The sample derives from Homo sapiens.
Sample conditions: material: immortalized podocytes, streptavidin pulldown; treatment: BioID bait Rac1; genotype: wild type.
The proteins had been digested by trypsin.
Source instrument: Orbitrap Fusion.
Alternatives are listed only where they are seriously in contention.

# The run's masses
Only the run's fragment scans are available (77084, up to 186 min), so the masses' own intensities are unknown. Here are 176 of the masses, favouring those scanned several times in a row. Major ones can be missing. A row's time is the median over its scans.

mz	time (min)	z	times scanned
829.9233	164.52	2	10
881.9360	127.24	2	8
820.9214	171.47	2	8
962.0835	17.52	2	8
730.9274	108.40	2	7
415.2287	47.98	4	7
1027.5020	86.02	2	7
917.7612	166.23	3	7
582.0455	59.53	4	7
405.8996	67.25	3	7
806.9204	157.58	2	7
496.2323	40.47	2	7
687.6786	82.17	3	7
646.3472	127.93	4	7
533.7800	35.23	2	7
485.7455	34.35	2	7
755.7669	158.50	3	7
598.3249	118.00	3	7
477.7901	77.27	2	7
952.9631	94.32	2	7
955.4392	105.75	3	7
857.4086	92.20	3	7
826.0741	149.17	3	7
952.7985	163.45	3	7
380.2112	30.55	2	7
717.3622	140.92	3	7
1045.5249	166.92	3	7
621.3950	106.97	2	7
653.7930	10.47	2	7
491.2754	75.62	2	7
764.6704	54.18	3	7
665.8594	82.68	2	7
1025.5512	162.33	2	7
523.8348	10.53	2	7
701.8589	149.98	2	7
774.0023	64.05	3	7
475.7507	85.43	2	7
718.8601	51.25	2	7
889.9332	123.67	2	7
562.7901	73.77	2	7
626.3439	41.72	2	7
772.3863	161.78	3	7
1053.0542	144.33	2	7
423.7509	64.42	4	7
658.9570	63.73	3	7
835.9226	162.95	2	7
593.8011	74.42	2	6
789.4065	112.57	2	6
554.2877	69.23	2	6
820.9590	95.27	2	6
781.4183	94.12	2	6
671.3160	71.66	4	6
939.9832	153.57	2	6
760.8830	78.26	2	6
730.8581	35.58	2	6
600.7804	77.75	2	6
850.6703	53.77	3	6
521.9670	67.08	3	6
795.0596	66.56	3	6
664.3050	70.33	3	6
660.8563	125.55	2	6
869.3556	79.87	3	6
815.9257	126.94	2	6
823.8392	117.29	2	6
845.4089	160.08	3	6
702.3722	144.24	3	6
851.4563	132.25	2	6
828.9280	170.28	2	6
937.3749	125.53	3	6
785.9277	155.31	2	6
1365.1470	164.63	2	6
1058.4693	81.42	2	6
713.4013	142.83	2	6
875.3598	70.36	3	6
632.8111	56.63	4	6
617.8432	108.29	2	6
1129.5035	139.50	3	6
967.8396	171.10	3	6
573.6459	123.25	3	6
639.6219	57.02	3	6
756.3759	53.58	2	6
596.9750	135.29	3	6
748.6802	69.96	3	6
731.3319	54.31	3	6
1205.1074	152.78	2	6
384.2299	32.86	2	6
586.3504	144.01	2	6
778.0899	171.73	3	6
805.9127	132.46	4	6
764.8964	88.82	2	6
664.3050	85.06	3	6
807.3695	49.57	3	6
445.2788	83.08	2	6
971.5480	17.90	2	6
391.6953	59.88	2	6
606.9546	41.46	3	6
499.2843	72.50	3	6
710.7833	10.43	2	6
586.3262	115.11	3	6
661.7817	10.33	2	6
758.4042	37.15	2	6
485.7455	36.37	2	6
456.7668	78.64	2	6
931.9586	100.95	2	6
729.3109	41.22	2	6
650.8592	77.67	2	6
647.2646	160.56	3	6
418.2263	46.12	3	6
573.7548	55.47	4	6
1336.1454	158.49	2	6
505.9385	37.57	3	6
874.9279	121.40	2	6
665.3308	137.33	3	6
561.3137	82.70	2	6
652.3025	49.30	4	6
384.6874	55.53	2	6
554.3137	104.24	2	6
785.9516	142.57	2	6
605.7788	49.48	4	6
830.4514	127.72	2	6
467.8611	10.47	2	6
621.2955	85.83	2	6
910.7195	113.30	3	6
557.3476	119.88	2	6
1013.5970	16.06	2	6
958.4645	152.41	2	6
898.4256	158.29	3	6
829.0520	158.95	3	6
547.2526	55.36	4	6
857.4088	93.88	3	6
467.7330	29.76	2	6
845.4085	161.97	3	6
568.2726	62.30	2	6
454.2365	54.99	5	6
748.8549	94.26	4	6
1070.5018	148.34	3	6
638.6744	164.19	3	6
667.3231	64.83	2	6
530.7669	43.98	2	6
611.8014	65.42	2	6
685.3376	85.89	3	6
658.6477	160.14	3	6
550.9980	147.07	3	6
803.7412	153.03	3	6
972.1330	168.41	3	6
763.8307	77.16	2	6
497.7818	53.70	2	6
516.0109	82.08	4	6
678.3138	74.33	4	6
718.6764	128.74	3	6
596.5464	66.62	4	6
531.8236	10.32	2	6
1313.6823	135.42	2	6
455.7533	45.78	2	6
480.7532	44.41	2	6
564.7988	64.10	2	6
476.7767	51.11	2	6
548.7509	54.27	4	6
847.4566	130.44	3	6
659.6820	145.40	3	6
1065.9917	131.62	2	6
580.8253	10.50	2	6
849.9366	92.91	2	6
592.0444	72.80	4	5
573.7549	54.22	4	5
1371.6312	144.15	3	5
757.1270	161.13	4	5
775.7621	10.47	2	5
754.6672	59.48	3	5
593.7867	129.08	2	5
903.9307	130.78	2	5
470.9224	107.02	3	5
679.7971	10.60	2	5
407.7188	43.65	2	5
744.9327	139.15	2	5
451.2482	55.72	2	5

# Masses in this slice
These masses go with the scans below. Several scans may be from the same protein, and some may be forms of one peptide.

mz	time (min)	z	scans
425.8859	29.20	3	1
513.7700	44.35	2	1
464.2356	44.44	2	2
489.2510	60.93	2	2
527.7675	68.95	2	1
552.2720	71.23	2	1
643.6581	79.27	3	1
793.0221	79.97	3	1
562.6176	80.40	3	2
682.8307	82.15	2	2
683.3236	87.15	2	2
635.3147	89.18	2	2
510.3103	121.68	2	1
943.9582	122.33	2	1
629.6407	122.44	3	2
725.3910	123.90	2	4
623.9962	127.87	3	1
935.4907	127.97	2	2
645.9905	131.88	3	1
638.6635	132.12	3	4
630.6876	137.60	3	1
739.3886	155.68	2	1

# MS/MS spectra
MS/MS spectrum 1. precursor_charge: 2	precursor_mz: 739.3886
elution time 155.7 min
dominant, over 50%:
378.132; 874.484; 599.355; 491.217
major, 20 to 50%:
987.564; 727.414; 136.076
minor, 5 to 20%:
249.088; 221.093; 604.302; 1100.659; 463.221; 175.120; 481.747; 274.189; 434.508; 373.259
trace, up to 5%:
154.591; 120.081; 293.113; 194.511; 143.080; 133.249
Labelled peaks:
* 120.081 = imm. F
* 136.076 = imm. Y
* 175.120 = y1
* 221.093 = a2
* 249.088 = b2
* 274.189 = y2
* 293.113 = internal YE
* 373.259 = y3
* 378.132 = b3
* 463.221 = a4
* 491.217 = b4
* 599.355 = y5
* 604.302 = b5
* 727.414 = y6
* 874.484 = y7
* 987.564 = y8
* 1100.659 = y9
Candidate sequences:
#1 (+27.99)-GYELLFQPEVVR, 0.90

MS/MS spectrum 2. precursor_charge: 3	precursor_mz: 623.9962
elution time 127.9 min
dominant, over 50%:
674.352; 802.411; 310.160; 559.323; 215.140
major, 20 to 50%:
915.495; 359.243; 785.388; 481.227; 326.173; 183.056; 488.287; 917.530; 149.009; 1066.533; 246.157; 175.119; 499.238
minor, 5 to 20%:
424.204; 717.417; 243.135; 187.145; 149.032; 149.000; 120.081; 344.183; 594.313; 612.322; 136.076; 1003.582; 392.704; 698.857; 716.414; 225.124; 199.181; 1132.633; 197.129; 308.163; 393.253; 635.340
Labelled peaks:
* 175.119 = y1
* 215.140 = a2
* 225.124 = b2-H2O
* 243.135 = b2
* 246.157 = y2
* 326.173 = b3-H2O
* 344.183 = b3
* 359.243 = y3
* 392.704 = y7-H2O 2+
* 481.227 = internal GSK(+226.08)-H2O
* 488.287 = y4
* 499.238 = internal GSK(+226.08)
* 559.323 = y5
* 612.322 = internal IGSK(+226.08)
* 635.340 = y9 2+
* 674.352 = y6
* 698.857 = y11-NH3 2+
* 785.388 = y7-NH3
* 802.411 = y7
* 915.495 = y8
Candidate sequences:
#1 ELTIGSK(+226.08)LQDAEIAR, 0.90

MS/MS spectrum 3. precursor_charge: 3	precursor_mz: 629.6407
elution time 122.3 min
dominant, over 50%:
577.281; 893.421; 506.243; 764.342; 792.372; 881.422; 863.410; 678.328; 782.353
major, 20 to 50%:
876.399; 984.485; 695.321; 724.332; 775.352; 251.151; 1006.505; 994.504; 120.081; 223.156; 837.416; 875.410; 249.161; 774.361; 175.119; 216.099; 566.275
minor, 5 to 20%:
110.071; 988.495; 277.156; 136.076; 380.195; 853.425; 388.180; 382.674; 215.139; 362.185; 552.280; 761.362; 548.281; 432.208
Labelled peaks:
* 110.071 = imm. H
* 175.119 = y1
* 215.139 = internal LT
* 216.099 = internal TN
* 223.156 = a2
* 251.151 = b2
* 362.185 = b3-H2O
* 380.195 = b3
* 382.674 = b6-H2O 2+
* 388.180 = y7-NH3 2+
* 432.208 = b7-H2O 2+
* 506.243 = y4
* 548.281 = b9 2+
* 566.275 = b4
* 577.281 = y5
* 678.328 = y6
* 695.321 = b5
* 764.342 = b6-H2O
* 774.361 = y7-H2O
* 775.352 = y7-NH3
* 782.353 = b6
* 792.372 = y7
* 853.425 = a7
* 863.410 = b7-H2O
* 875.410 = y8-H2O
* 876.399 = y8-NH3
* 881.422 = b7
* 893.421 = y8
* 988.495 = y9-H2O
* 994.504 = b8
* 1006.505 = y9
Candidate sequences:
#1 HIEWESVLTNTAGC(+58.01)LR, 0.99

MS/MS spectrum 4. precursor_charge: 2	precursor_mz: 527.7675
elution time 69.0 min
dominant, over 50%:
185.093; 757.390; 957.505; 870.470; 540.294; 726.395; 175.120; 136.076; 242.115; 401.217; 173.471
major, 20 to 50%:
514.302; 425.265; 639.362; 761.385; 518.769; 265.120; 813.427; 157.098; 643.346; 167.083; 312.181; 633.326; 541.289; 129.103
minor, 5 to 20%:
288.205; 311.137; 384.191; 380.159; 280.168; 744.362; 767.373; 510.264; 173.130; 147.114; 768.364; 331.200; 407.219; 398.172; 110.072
Labelled peaks:
* 110.072 = imm. H
* 157.098 = a2
* 167.083 = b2-H2O
* 175.120 = y1
* 185.093 = b2
* 242.115 = b3
* 311.137 = b4-H2O
* 312.181 = y2
* 398.172 = b5-H2O
* 407.219 = y7 2+
* 425.265 = y3
* 518.769 = prec-H2O 2+
* 540.294 = y4
* 639.362 = y5
* 726.395 = y6
* 813.427 = y7
Candidate sequences:
#1 (+27.99)-VGGSSVDLHR, 0.90

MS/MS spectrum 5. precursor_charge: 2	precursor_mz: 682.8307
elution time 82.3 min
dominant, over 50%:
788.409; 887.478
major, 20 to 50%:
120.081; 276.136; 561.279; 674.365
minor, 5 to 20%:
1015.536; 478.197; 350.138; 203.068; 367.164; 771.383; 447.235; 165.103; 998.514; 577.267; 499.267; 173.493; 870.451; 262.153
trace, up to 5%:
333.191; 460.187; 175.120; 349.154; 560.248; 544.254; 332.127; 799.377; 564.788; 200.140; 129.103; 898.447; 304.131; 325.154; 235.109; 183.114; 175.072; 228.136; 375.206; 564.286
Labelled peaks:
* 120.081 = imm. F
* 175.072 = a2
* 175.120 = y1
* 200.140 = internal QV-CO
* 203.068 = b2
* 228.136 = internal QV
* 262.153 = y2
* 276.136 = internal FQ
* 332.127 = b3-H2O
* 333.191 = y3
* 350.138 = b3
* 375.206 = internal FQV
* 447.235 = y4
* 460.187 = b4-H2O
* 478.197 = b4
* 499.267 = y9-H2O 2+
* 544.254 = y5-NH3
* 561.279 = y5
* 577.267 = b5
* 674.365 = y6
* 771.383 = y7-NH3
* 788.409 = y7
* 870.451 = y8-NH3
* 887.478 = y8
* 998.514 = y9-NH3
* 1015.536 = y9
Candidate sequences:
#1 SDFQVNLNNASR, 0.99

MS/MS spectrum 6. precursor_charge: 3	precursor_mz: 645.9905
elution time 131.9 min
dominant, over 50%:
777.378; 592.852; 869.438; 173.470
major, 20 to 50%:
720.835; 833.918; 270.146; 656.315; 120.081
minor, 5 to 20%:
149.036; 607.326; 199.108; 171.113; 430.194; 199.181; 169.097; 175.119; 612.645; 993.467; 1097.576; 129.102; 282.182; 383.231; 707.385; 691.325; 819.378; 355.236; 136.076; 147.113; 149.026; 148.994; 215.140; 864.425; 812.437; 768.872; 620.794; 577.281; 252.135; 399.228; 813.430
Labelled peaks: no assignments
Candidate sequences: unassigned

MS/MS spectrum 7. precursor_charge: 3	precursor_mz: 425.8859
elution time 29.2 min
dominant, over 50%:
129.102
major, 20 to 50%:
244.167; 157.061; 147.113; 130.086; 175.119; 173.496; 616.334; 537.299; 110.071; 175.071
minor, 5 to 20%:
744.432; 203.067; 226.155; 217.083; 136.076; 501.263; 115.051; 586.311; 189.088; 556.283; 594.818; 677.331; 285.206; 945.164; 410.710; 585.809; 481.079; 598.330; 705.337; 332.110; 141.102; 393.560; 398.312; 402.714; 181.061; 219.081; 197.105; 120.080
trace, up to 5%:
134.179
Labelled peaks:
* 129.102 = y1-H2O
* 130.086 = y1-NH3
* 147.113 = y1
* 175.071 = a2
* 203.067 = b2
* 226.155 = y2-H2O
* 244.167 = y2
* 332.110 = internal DSE
* 537.299 = y9 2+
* 585.809 = y10-H2O 2+
* 586.311 = y10-H2O 2+ isotope
* 594.818 = y10 2+
* 598.330 = y5-H2O
* 616.334 = y5
* 744.432 = y6
Candidate sequences:
#1 SDSELKDEKPK, 0.99

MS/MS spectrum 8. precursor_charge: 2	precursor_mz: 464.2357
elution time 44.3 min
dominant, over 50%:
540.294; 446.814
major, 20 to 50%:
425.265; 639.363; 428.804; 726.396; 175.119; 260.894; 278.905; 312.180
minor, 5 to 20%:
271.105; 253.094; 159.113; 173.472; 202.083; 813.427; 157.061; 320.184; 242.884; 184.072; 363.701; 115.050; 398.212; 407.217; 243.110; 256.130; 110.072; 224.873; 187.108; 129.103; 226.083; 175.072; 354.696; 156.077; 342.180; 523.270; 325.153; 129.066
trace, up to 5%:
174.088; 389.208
Against scan 4, this peptide measures about 127.06 Da lighter. The peaks in common include scan 4's y1, y2, y3, y4, y5, y6, y7 and y7 2+. Moved by the same mass: that scan's b3 to 115.050 (b2 here).
Labelled peaks:
* 110.072 = imm. H
* 115.050 = b2
* 157.061 = internal SS-H2O
* 159.113 = internal SV-CO
* 174.088 = a3
* 175.072 = internal SS
* 175.119 = y1
* 184.072 = b3-H2O
* 187.108 = internal SV
* 202.083 = b3
* 271.105 = b4-H2O
* 312.180 = y2
* 320.184 = y5 2+
* 354.696 = y6-H2O 2+
* 363.701 = y6 2+
* 398.212 = y7-H2O 2+
* 407.217 = y7 2+
* 425.265 = y3
* 523.270 = y4-NH3
* 540.294 = y4
* 639.363 = y5
* 726.396 = y6
* 813.427 = y7
Candidate sequences:
#1 GGSSVDLHR, 0.99

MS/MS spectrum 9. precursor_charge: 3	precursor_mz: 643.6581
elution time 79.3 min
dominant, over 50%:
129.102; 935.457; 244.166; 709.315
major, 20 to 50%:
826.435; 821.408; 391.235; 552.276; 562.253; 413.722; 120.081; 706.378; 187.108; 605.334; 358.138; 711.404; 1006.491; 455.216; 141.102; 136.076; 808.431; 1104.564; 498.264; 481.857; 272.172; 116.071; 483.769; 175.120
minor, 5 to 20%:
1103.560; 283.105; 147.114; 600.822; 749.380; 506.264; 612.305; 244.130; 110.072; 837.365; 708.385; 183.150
Labelled peaks:
* 120.081 = imm. F
* 129.102 = y1-H2O
* 147.114 = y1
* 244.130 = b2
* 244.166 = y2
* 391.235 = y3
* 413.722 = b7 2+
* 455.216 = internal PIED
* 506.264 = y4
* 552.276 = y10 2+
* 605.334 = y5
* 612.305 = b11 2+
* 706.378 = y6
* 711.404 = b6
* 808.431 = b7-H2O
* 821.408 = y7
* 826.435 = b7
* 935.457 = y8
* 1006.491 = y9
Candidate sequences:
#1 GK(+58.01)KPIEDPANDTVDFPK, 0.65
#2 GKK(+58.01)PIEDPANDTVDFPK, 0.10
Positional isomers that this scan does not fully resolve.

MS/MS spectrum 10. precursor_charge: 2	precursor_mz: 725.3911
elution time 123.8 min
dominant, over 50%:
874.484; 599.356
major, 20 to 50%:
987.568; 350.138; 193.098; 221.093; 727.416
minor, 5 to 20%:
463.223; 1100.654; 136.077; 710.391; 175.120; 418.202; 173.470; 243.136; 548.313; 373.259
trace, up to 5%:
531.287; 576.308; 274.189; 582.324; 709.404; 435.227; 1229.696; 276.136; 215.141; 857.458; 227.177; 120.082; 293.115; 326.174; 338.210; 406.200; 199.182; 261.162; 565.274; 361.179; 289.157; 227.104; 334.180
Relative to scan 1, this peptide measures about 27.99 Da lighter. Shared peaks include scan 1's y1, y2, y3, y5, y6, y7, y8 and y9. Shifted by that mass: that scan's b2 to 221.093, b3 to 350.138, b4 to 463.223, b5 to 576.308.
Labelled peaks:
* 120.082 = imm. F
* 136.077 = imm. Y
* 175.120 = y1
* 193.098 = a2
* 199.182 = internal LL-CO
* 215.141 = internal EL-CO
* 221.093 = b2
* 227.104 = internal PE
* 227.177 = internal LL
* 243.136 = internal EL
* 261.162 = internal LF
* 274.189 = y2
* 276.136 = internal FQ
* 293.115 = internal YE
* 326.174 = internal PEV
* 350.138 = b3
* 373.259 = y3
* 406.200 = internal YEL
* 435.227 = a4
* 463.223 = b4
* 548.313 = a5
* 576.308 = b5
* 582.324 = y5-NH3
* 599.356 = y5
* 709.404 = y6-H2O
* 710.391 = y6-NH3
* 727.416 = y6
* 857.458 = y7-NH3
* 874.484 = y7
* 987.568 = y8
* 1100.654 = y9
* 1229.696 = y10
Candidate sequences:
#1 GYELLFQPEVVR, 0.99

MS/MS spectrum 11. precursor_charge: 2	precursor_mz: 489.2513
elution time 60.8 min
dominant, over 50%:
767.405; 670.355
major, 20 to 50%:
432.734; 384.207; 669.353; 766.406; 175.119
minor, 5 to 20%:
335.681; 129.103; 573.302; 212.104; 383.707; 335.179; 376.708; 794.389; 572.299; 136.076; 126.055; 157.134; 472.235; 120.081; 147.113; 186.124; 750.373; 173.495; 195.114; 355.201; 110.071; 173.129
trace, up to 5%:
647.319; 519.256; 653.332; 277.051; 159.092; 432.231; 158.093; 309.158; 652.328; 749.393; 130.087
Labelled peaks:
* 158.093 = y1-NH3
* 159.092 = imm. W
* 175.119 = y1
* 212.104 = b3
* 309.158 = b4
* 335.179 = y5 2+
* 383.707 = y6 2+
* 432.231 = y7 2+
* 572.299 = y4
* 652.328 = y5-NH3
* 669.353 = y5
* 766.406 = y6
Candidate sequences:
#1 GGPPPPNWR, 0.99

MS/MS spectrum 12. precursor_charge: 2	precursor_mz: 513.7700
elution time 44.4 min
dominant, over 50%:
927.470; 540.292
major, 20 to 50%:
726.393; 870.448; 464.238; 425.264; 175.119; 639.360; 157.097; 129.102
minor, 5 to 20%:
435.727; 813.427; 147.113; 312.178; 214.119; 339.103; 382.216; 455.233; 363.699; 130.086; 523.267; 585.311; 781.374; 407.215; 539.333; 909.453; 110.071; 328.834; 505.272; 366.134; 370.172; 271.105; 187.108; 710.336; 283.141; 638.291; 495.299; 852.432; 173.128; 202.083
Compared with scan 4, the neutral mass is about 28.00 Da lighter. Recurring here: that scan's y1, y2, y3, y4, y5, y6, y7 and y7 2+. Moved by the same mass: that scan's b2 to 157.097, b3 to 214.119.
Labelled peaks:
* 110.071 = imm. H
* 129.102 = a2
* 157.097 = b2
* 175.119 = y1
* 187.108 = internal SV
* 202.083 = internal GGS
* 214.119 = b3
* 283.141 = b4-H2O
* 312.178 = y2
* 363.699 = y6 2+
* 370.172 = b5-H2O
* 407.215 = y7 2+
* 425.264 = y3
* 435.727 = y8 2+
* 455.233 = y9-H2O 2+
* 464.238 = y9 2+
* 523.267 = y4-NH3
* 540.292 = y4
* 639.360 = y5
* 726.393 = y6
* 813.427 = y7
* 852.432 = b9
* 870.448 = y8
* 909.453 = y9-H2O
* 927.470 = y9
Candidate sequences:
#1 VGGSSVDLHR, 0.99

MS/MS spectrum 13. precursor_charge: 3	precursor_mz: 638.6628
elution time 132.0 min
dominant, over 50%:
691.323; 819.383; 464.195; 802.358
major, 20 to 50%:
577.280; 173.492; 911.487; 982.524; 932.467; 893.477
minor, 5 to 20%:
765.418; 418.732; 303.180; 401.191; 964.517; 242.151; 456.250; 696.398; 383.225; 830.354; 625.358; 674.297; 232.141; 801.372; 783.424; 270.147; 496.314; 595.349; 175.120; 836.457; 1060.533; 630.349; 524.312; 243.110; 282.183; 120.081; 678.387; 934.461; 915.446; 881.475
Labelled peaks:
* 175.120 = y1
* 232.141 = y2
* 242.151 = a3
* 243.110 = internal QN
* 270.147 = b3
* 282.183 = internal PAI
* 303.180 = y3
* 464.195 = y4
* 496.314 = b5
* 524.312 = internal PAILE
* 577.280 = y5
* 595.349 = internal PAILEA
* 625.358 = b6
* 674.297 = y6-NH3
* 678.387 = b7-H2O
* 691.323 = y6
* 696.398 = b7
* 765.418 = b8-H2O
* 783.424 = b8
* 802.358 = y7-NH3
* 819.383 = y7
* 836.457 = b9-H2O
* 893.477 = b10-H2O
* 911.487 = b10
* 915.446 = y8-NH3
* 932.467 = y8
* 964.517 = b11-H2O
* 982.524 = b11
* 1060.533 = y10
Candidate sequences:
#1 TPAILEASAGAIQNLC(+58.01)AGR, 0.99

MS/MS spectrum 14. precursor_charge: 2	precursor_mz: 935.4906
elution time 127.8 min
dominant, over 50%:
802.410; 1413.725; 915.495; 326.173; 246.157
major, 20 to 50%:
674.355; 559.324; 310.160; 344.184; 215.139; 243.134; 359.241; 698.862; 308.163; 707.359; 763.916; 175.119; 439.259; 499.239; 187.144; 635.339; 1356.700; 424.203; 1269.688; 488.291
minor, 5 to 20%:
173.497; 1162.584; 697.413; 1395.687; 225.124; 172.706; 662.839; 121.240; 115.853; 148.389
Same neutral mass as scan 2, in a different charge state and at about the same time. The peaks in common include scan 2's y2, y3, y4, y5, y6, y7, y8 and y9 2+.
Labelled peaks:
* 175.119 = y1
* 215.139 = a2
* 225.124 = b2-H2O
* 243.134 = b2
* 246.157 = y2
* 326.173 = b3-H2O
* 344.184 = b3
* 359.241 = y3
* 439.259 = b4-H2O
* 488.291 = y4
* 499.239 = internal GSK(+226.08)
* 559.324 = y5
* 635.339 = y9 2+
* 674.355 = y6
* 698.862 = y11-NH3 2+
* 707.359 = y11 2+
* 763.916 = y12 2+
* 802.410 = y7
* 915.495 = y8
* 1269.688 = y9
* 1356.700 = y10
* 1413.725 = y11
Candidate sequences:
#1 ELTIGSK(+226.08)LQDAEIAR, 0.90

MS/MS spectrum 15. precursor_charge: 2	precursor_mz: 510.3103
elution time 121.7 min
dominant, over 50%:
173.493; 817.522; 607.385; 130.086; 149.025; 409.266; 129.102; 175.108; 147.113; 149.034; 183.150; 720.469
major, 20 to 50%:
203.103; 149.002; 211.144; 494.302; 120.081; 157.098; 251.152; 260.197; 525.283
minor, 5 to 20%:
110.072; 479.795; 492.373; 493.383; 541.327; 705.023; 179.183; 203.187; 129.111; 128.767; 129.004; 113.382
Labelled peaks:
* 120.081 = imm. F
* 129.102 = y1-H2O
* 130.086 = y1-NH3
* 147.113 = y1
* 175.108 = a2
* 183.150 = internal PL-CO
* 203.103 = b2
* 211.144 = internal PL
* 260.197 = y2
* 409.266 = y7 2+
* 494.302 = y4
* 607.385 = y5
* 720.469 = y6
* 817.522 = y7
Candidate sequences:
#1 TTPLLSFLK, 0.99

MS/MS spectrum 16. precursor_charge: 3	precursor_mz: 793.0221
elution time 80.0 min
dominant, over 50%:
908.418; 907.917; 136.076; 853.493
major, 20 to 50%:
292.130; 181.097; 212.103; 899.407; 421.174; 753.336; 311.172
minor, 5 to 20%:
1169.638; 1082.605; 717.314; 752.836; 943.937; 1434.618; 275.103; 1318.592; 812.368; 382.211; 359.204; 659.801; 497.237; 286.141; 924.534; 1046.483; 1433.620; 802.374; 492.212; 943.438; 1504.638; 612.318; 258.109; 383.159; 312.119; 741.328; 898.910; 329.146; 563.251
Labelled peaks:
* 136.076 = imm. Y
* 212.103 = internal PN
* 258.109 = internal QE
* 275.103 = b2-NH3
* 286.141 = internal VAN(+0.98)
* 292.130 = b2
* 311.172 = internal PNV
* 329.146 = internal QEA
* 382.211 = internal APNV
* 421.174 = b3
* 492.212 = b4
* 497.237 = internal PNVAN(+0.98)
* 563.251 = b5
* 659.801 = y13 2+
* 717.314 = y14 2+
* 741.328 = y7
* 752.836 = y15 2+
* 753.336 = y15 2+ isotope
* 802.374 = y16 2+
* 812.368 = y8
* 898.910 = y18-H2O 2+
* 899.407 = y18-NH3 2+
* 907.917 = y18 2+
* 908.418 = y18 2+ isotope
* 943.438 = y19 2+
* 943.937 = y19 2+ isotope
* 1046.483 = y10
* 1318.592 = y13
* 1433.620 = y14
* 1434.618 = y14 isotope
Candidate sequences:
#1 YQEAAPNVAN(+0.98)NTGPHAASC(+58.01)FGAK, 0.95

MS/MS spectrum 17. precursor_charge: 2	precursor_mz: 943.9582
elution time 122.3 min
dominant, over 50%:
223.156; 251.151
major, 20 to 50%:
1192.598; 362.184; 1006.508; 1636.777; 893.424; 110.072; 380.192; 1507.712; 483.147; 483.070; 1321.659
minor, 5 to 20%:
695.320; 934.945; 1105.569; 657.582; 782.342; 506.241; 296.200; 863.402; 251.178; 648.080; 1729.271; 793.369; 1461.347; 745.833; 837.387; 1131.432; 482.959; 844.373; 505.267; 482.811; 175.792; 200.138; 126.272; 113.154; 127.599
Same neutral mass as scan 3, at another charge and at about the same time. The peaks in common include scan 3's b2, b3, b5, b6, y4, y8 and y9.
Labelled peaks:
* 110.072 = imm. H
* 223.156 = a2
* 251.151 = b2
* 362.184 = b3-H2O
* 380.192 = b3
* 506.241 = y4
* 695.320 = b5
* 782.342 = b6
* 863.402 = b7-H2O
* 893.424 = y8
* 934.945 = prec-H2O 2+
* 1006.508 = y9
* 1105.569 = y10
* 1192.598 = y11
* 1321.659 = y12
* 1507.712 = y13
* 1636.777 = y14
Candidate sequences:
#1 HIEWESVLTNTAGC(+58.01)LR, 0.99

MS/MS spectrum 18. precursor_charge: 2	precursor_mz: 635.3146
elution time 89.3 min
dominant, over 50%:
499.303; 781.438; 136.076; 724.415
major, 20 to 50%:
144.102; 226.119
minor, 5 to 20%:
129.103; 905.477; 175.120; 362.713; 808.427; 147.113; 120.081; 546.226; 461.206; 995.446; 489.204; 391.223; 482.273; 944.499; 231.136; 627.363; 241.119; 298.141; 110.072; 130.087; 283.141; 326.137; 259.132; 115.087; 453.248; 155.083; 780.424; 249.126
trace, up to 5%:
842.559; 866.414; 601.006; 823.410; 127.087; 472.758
Labelled peaks:
* 127.087 = internal GP-CO
* 136.076 = imm. Y
* 155.083 = internal GP
* 175.120 = y1
* 226.119 = internal PQ
* 283.141 = internal GPQ
* 298.141 = a3
* 326.137 = b3
* 362.713 = y6 2+
* 391.223 = y7 2+
* 453.248 = internal QPQV
* 461.206 = a4
* 472.758 = y8 2+
* 482.273 = y4-NH3
* 489.204 = b4
* 499.303 = y4
* 546.226 = b5
* 627.363 = y5
* 724.415 = y6
* 781.438 = y7
* 944.499 = y8
Candidate sequences:
#1 (-17.03)-QDVYGPQPQVR, 0.99

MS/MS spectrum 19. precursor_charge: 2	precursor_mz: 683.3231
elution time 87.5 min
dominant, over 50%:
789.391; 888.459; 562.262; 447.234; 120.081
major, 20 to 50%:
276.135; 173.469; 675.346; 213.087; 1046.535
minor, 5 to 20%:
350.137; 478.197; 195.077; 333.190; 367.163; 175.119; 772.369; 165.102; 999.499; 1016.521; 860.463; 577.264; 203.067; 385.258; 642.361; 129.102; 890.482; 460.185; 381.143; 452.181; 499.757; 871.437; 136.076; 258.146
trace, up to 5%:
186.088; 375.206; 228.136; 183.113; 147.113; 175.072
Compared with scan 5, the neutral mass is about 0.98 Da heavier. Recurring here: that scan's b2, b3, b4, b5, y1, y3 and y4. Moved by the same mass: scan 5's y5 to 562.262, y6 to 675.346, y7 to 789.391, y8 to 888.459, y9 to 1016.521.
Labelled peaks:
* 120.081 = imm. F
* 175.072 = a2
* 175.119 = y1
* 186.088 = internal NA
* 203.067 = b2
* 228.136 = internal QV
* 276.135 = internal FQ
* 333.190 = y3
* 350.137 = b3
* 375.206 = internal FQV
* 447.234 = y4
* 460.185 = b4-H2O
* 478.197 = b4
* 499.757 = y9-H2O 2+
* 562.262 = y5
* 577.264 = b5
* 675.346 = y6
* 772.369 = y7-NH3
* 789.391 = y7
* 871.437 = y8-NH3
* 888.459 = y8
* 999.499 = y9-NH3
* 1016.521 = y9
Candidate sequences:
#1 SDFQVNLN(+0.98)NASR, 0.95

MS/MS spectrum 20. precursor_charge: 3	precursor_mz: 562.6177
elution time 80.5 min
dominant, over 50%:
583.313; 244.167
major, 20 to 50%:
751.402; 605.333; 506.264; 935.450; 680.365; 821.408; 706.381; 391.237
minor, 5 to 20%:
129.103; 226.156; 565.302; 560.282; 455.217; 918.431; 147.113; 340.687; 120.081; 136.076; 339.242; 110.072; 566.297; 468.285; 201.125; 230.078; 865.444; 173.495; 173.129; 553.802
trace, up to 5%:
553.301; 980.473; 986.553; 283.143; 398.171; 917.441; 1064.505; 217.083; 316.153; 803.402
Labelled peaks:
* 120.081 = imm. F
* 129.103 = y1-H2O
* 147.113 = y1
* 173.129 = internal TV-CO
* 201.125 = internal TV
* 217.083 = internal DT
* 226.156 = b2
* 230.078 = internal ND
* 244.167 = y2
* 283.143 = internal PAN
* 316.153 = internal DTV
* 339.242 = b3
* 340.687 = b6 2+
* 391.237 = y3
* 398.171 = internal DPAN
* 455.217 = internal PIED
* 468.285 = b4
* 506.264 = y4
* 565.302 = b5-H2O
* 583.313 = b5
* 605.333 = y5
* 680.365 = b6
* 706.381 = y6
* 751.402 = b7
* 803.402 = y7-H2O
* 821.408 = y7
* 865.444 = b8
* 917.441 = y8-H2O
* 918.431 = y8-NH3
* 935.450 = y8
* 980.473 = b9
* 1064.505 = b10-NH3
Candidate sequences:
#1 KPIEDPANDTVDFPK, 0.99

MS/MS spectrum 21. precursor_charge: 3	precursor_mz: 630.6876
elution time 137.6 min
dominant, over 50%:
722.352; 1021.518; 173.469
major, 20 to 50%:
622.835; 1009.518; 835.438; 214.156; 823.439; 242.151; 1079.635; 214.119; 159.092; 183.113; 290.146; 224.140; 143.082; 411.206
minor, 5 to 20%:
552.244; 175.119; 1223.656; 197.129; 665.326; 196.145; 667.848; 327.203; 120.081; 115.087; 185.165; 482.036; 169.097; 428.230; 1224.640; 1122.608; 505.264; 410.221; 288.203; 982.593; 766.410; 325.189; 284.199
Labelled peaks:
* 115.087 = a2
* 143.082 = b2
* 159.092 = imm. W
* 175.119 = y1
* 214.119 = b3
* 284.199 = internal ALV
* 288.203 = y2
* 327.203 = b4
* 505.264 = y7 2+
* 667.848 = y10-NH3 2+
* 766.410 = y5
* 823.439 = y6
* 1009.518 = y7
* 1122.608 = y8
* 1223.656 = y9
Candidate sequences:
#1 AAALVLQTIWGYK(+58.01)ELR, 0.70

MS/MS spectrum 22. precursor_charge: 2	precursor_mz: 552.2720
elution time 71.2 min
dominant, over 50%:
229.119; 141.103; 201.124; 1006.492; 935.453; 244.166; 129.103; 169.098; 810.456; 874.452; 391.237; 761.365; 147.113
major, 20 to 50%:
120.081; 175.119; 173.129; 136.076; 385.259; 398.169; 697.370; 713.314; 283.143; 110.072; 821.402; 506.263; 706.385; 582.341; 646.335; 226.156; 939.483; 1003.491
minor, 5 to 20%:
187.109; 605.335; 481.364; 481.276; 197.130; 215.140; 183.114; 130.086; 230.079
Compared with scan 20, this peptide measures about 582.30 Da lighter. Recurring here: scan 20's y1, y2, y3, y4, y5, y6, y7 and y8. Shifted by that mass: that scan's b7 to 169.098 (b2 here), b8 to 283.143 (b3 here), b9 to 398.169 (b4 here).
Labelled peaks:
* 120.081 = imm. F
* 129.103 = y1-H2O
* 130.086 = y1-NH3
* 141.103 = a2
* 147.113 = y1
* 169.098 = b2
* 173.129 = internal TV-CO
* 183.114 = internal TV-H2O
* 201.124 = internal TV
* 226.156 = y2-H2O
* 230.079 = internal ND
* 244.166 = y2
* 283.143 = b3
* 391.237 = y3
* 398.169 = b4
* 506.263 = y4
* 605.335 = y5
* 706.385 = y6
* 713.314 = b7
* 821.402 = y7
* 935.453 = y8
* 1006.492 = y9
Candidate sequences:
#1 PANDTVDFPK, 0.99

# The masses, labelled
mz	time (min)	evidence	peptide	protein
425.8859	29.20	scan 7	SDSELKDEKPK	UPF3B
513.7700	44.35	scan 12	VGGSSVDLHR	CTNND1
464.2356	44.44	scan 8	GGSSVDLHR	CTNND1
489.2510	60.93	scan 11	GGPPPPNWR	CTNND1
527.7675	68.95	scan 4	(+27.99)-VGGSSVDLHR	CTNND1
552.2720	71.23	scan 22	PANDTVDFPK	CTNND1
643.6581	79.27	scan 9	GK(+58.01)KPIEDPANDTVDFPK (uncertain)	CTNND1, if the peptide is right
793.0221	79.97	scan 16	YQEAAPNVAN(+0.98)NTGPHAASC(+58.01)FGAK	CTNND1
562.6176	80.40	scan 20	KPIEDPANDTVDFPK	CTNND1
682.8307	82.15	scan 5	SDFQVNLNNASR	CTNND1
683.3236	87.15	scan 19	SDFQVNLN(+0.98)NASR	CTNND1
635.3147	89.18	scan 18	(-17.03)-QDVYGPQPQVR	CTNND1
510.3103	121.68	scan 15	TTPLLSFLK	UPF3B
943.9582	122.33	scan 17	HIEWESVLTNTAGC(+58.01)LR	CTNND1
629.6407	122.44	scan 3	HIEWESVLTNTAGC(+58.01)LR	CTNND1
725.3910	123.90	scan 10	GYELLFQPEVVR	CTNND1
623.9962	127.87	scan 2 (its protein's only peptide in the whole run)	ELTIGSK(+226.08)LQDAEIAR	S100A6 (rests on one peptide)
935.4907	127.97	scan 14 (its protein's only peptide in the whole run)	ELTIGSK(+226.08)LQDAEIAR	S100A6 (rests on one peptide)
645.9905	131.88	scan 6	unknown	-
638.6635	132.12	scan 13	TPAILEASAGAIQNLC(+58.01)AGR	CTNND1
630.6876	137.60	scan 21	AAALVLQTIWGYK(+58.01)ELR (uncertain)	CTNND1, if the peptide is right
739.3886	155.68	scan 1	(+27.99)-GYELLFQPEVVR	CTNND1

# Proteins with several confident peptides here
- Scans 1, 3, 4, 5, 8, 10, 11, 12, 13, 16, 17, 18, 19, 20 and 22: 11 peptides of Catenin delta-1 (CTNND1, O60716). These scans cover residues 254-274, 356-364, 520-535, 600-622, 634-648, 655-666, 677-695 and 847-858 of its 968 residues. Scans 9 and 21 may belong here too.
- Scans 7 and 15: 2 peptides of Regulator of nonsense transcripts 3B (UPF3B, Q9BZI7). These scans cover residues 197-205 and 325-335 of its 483 residues.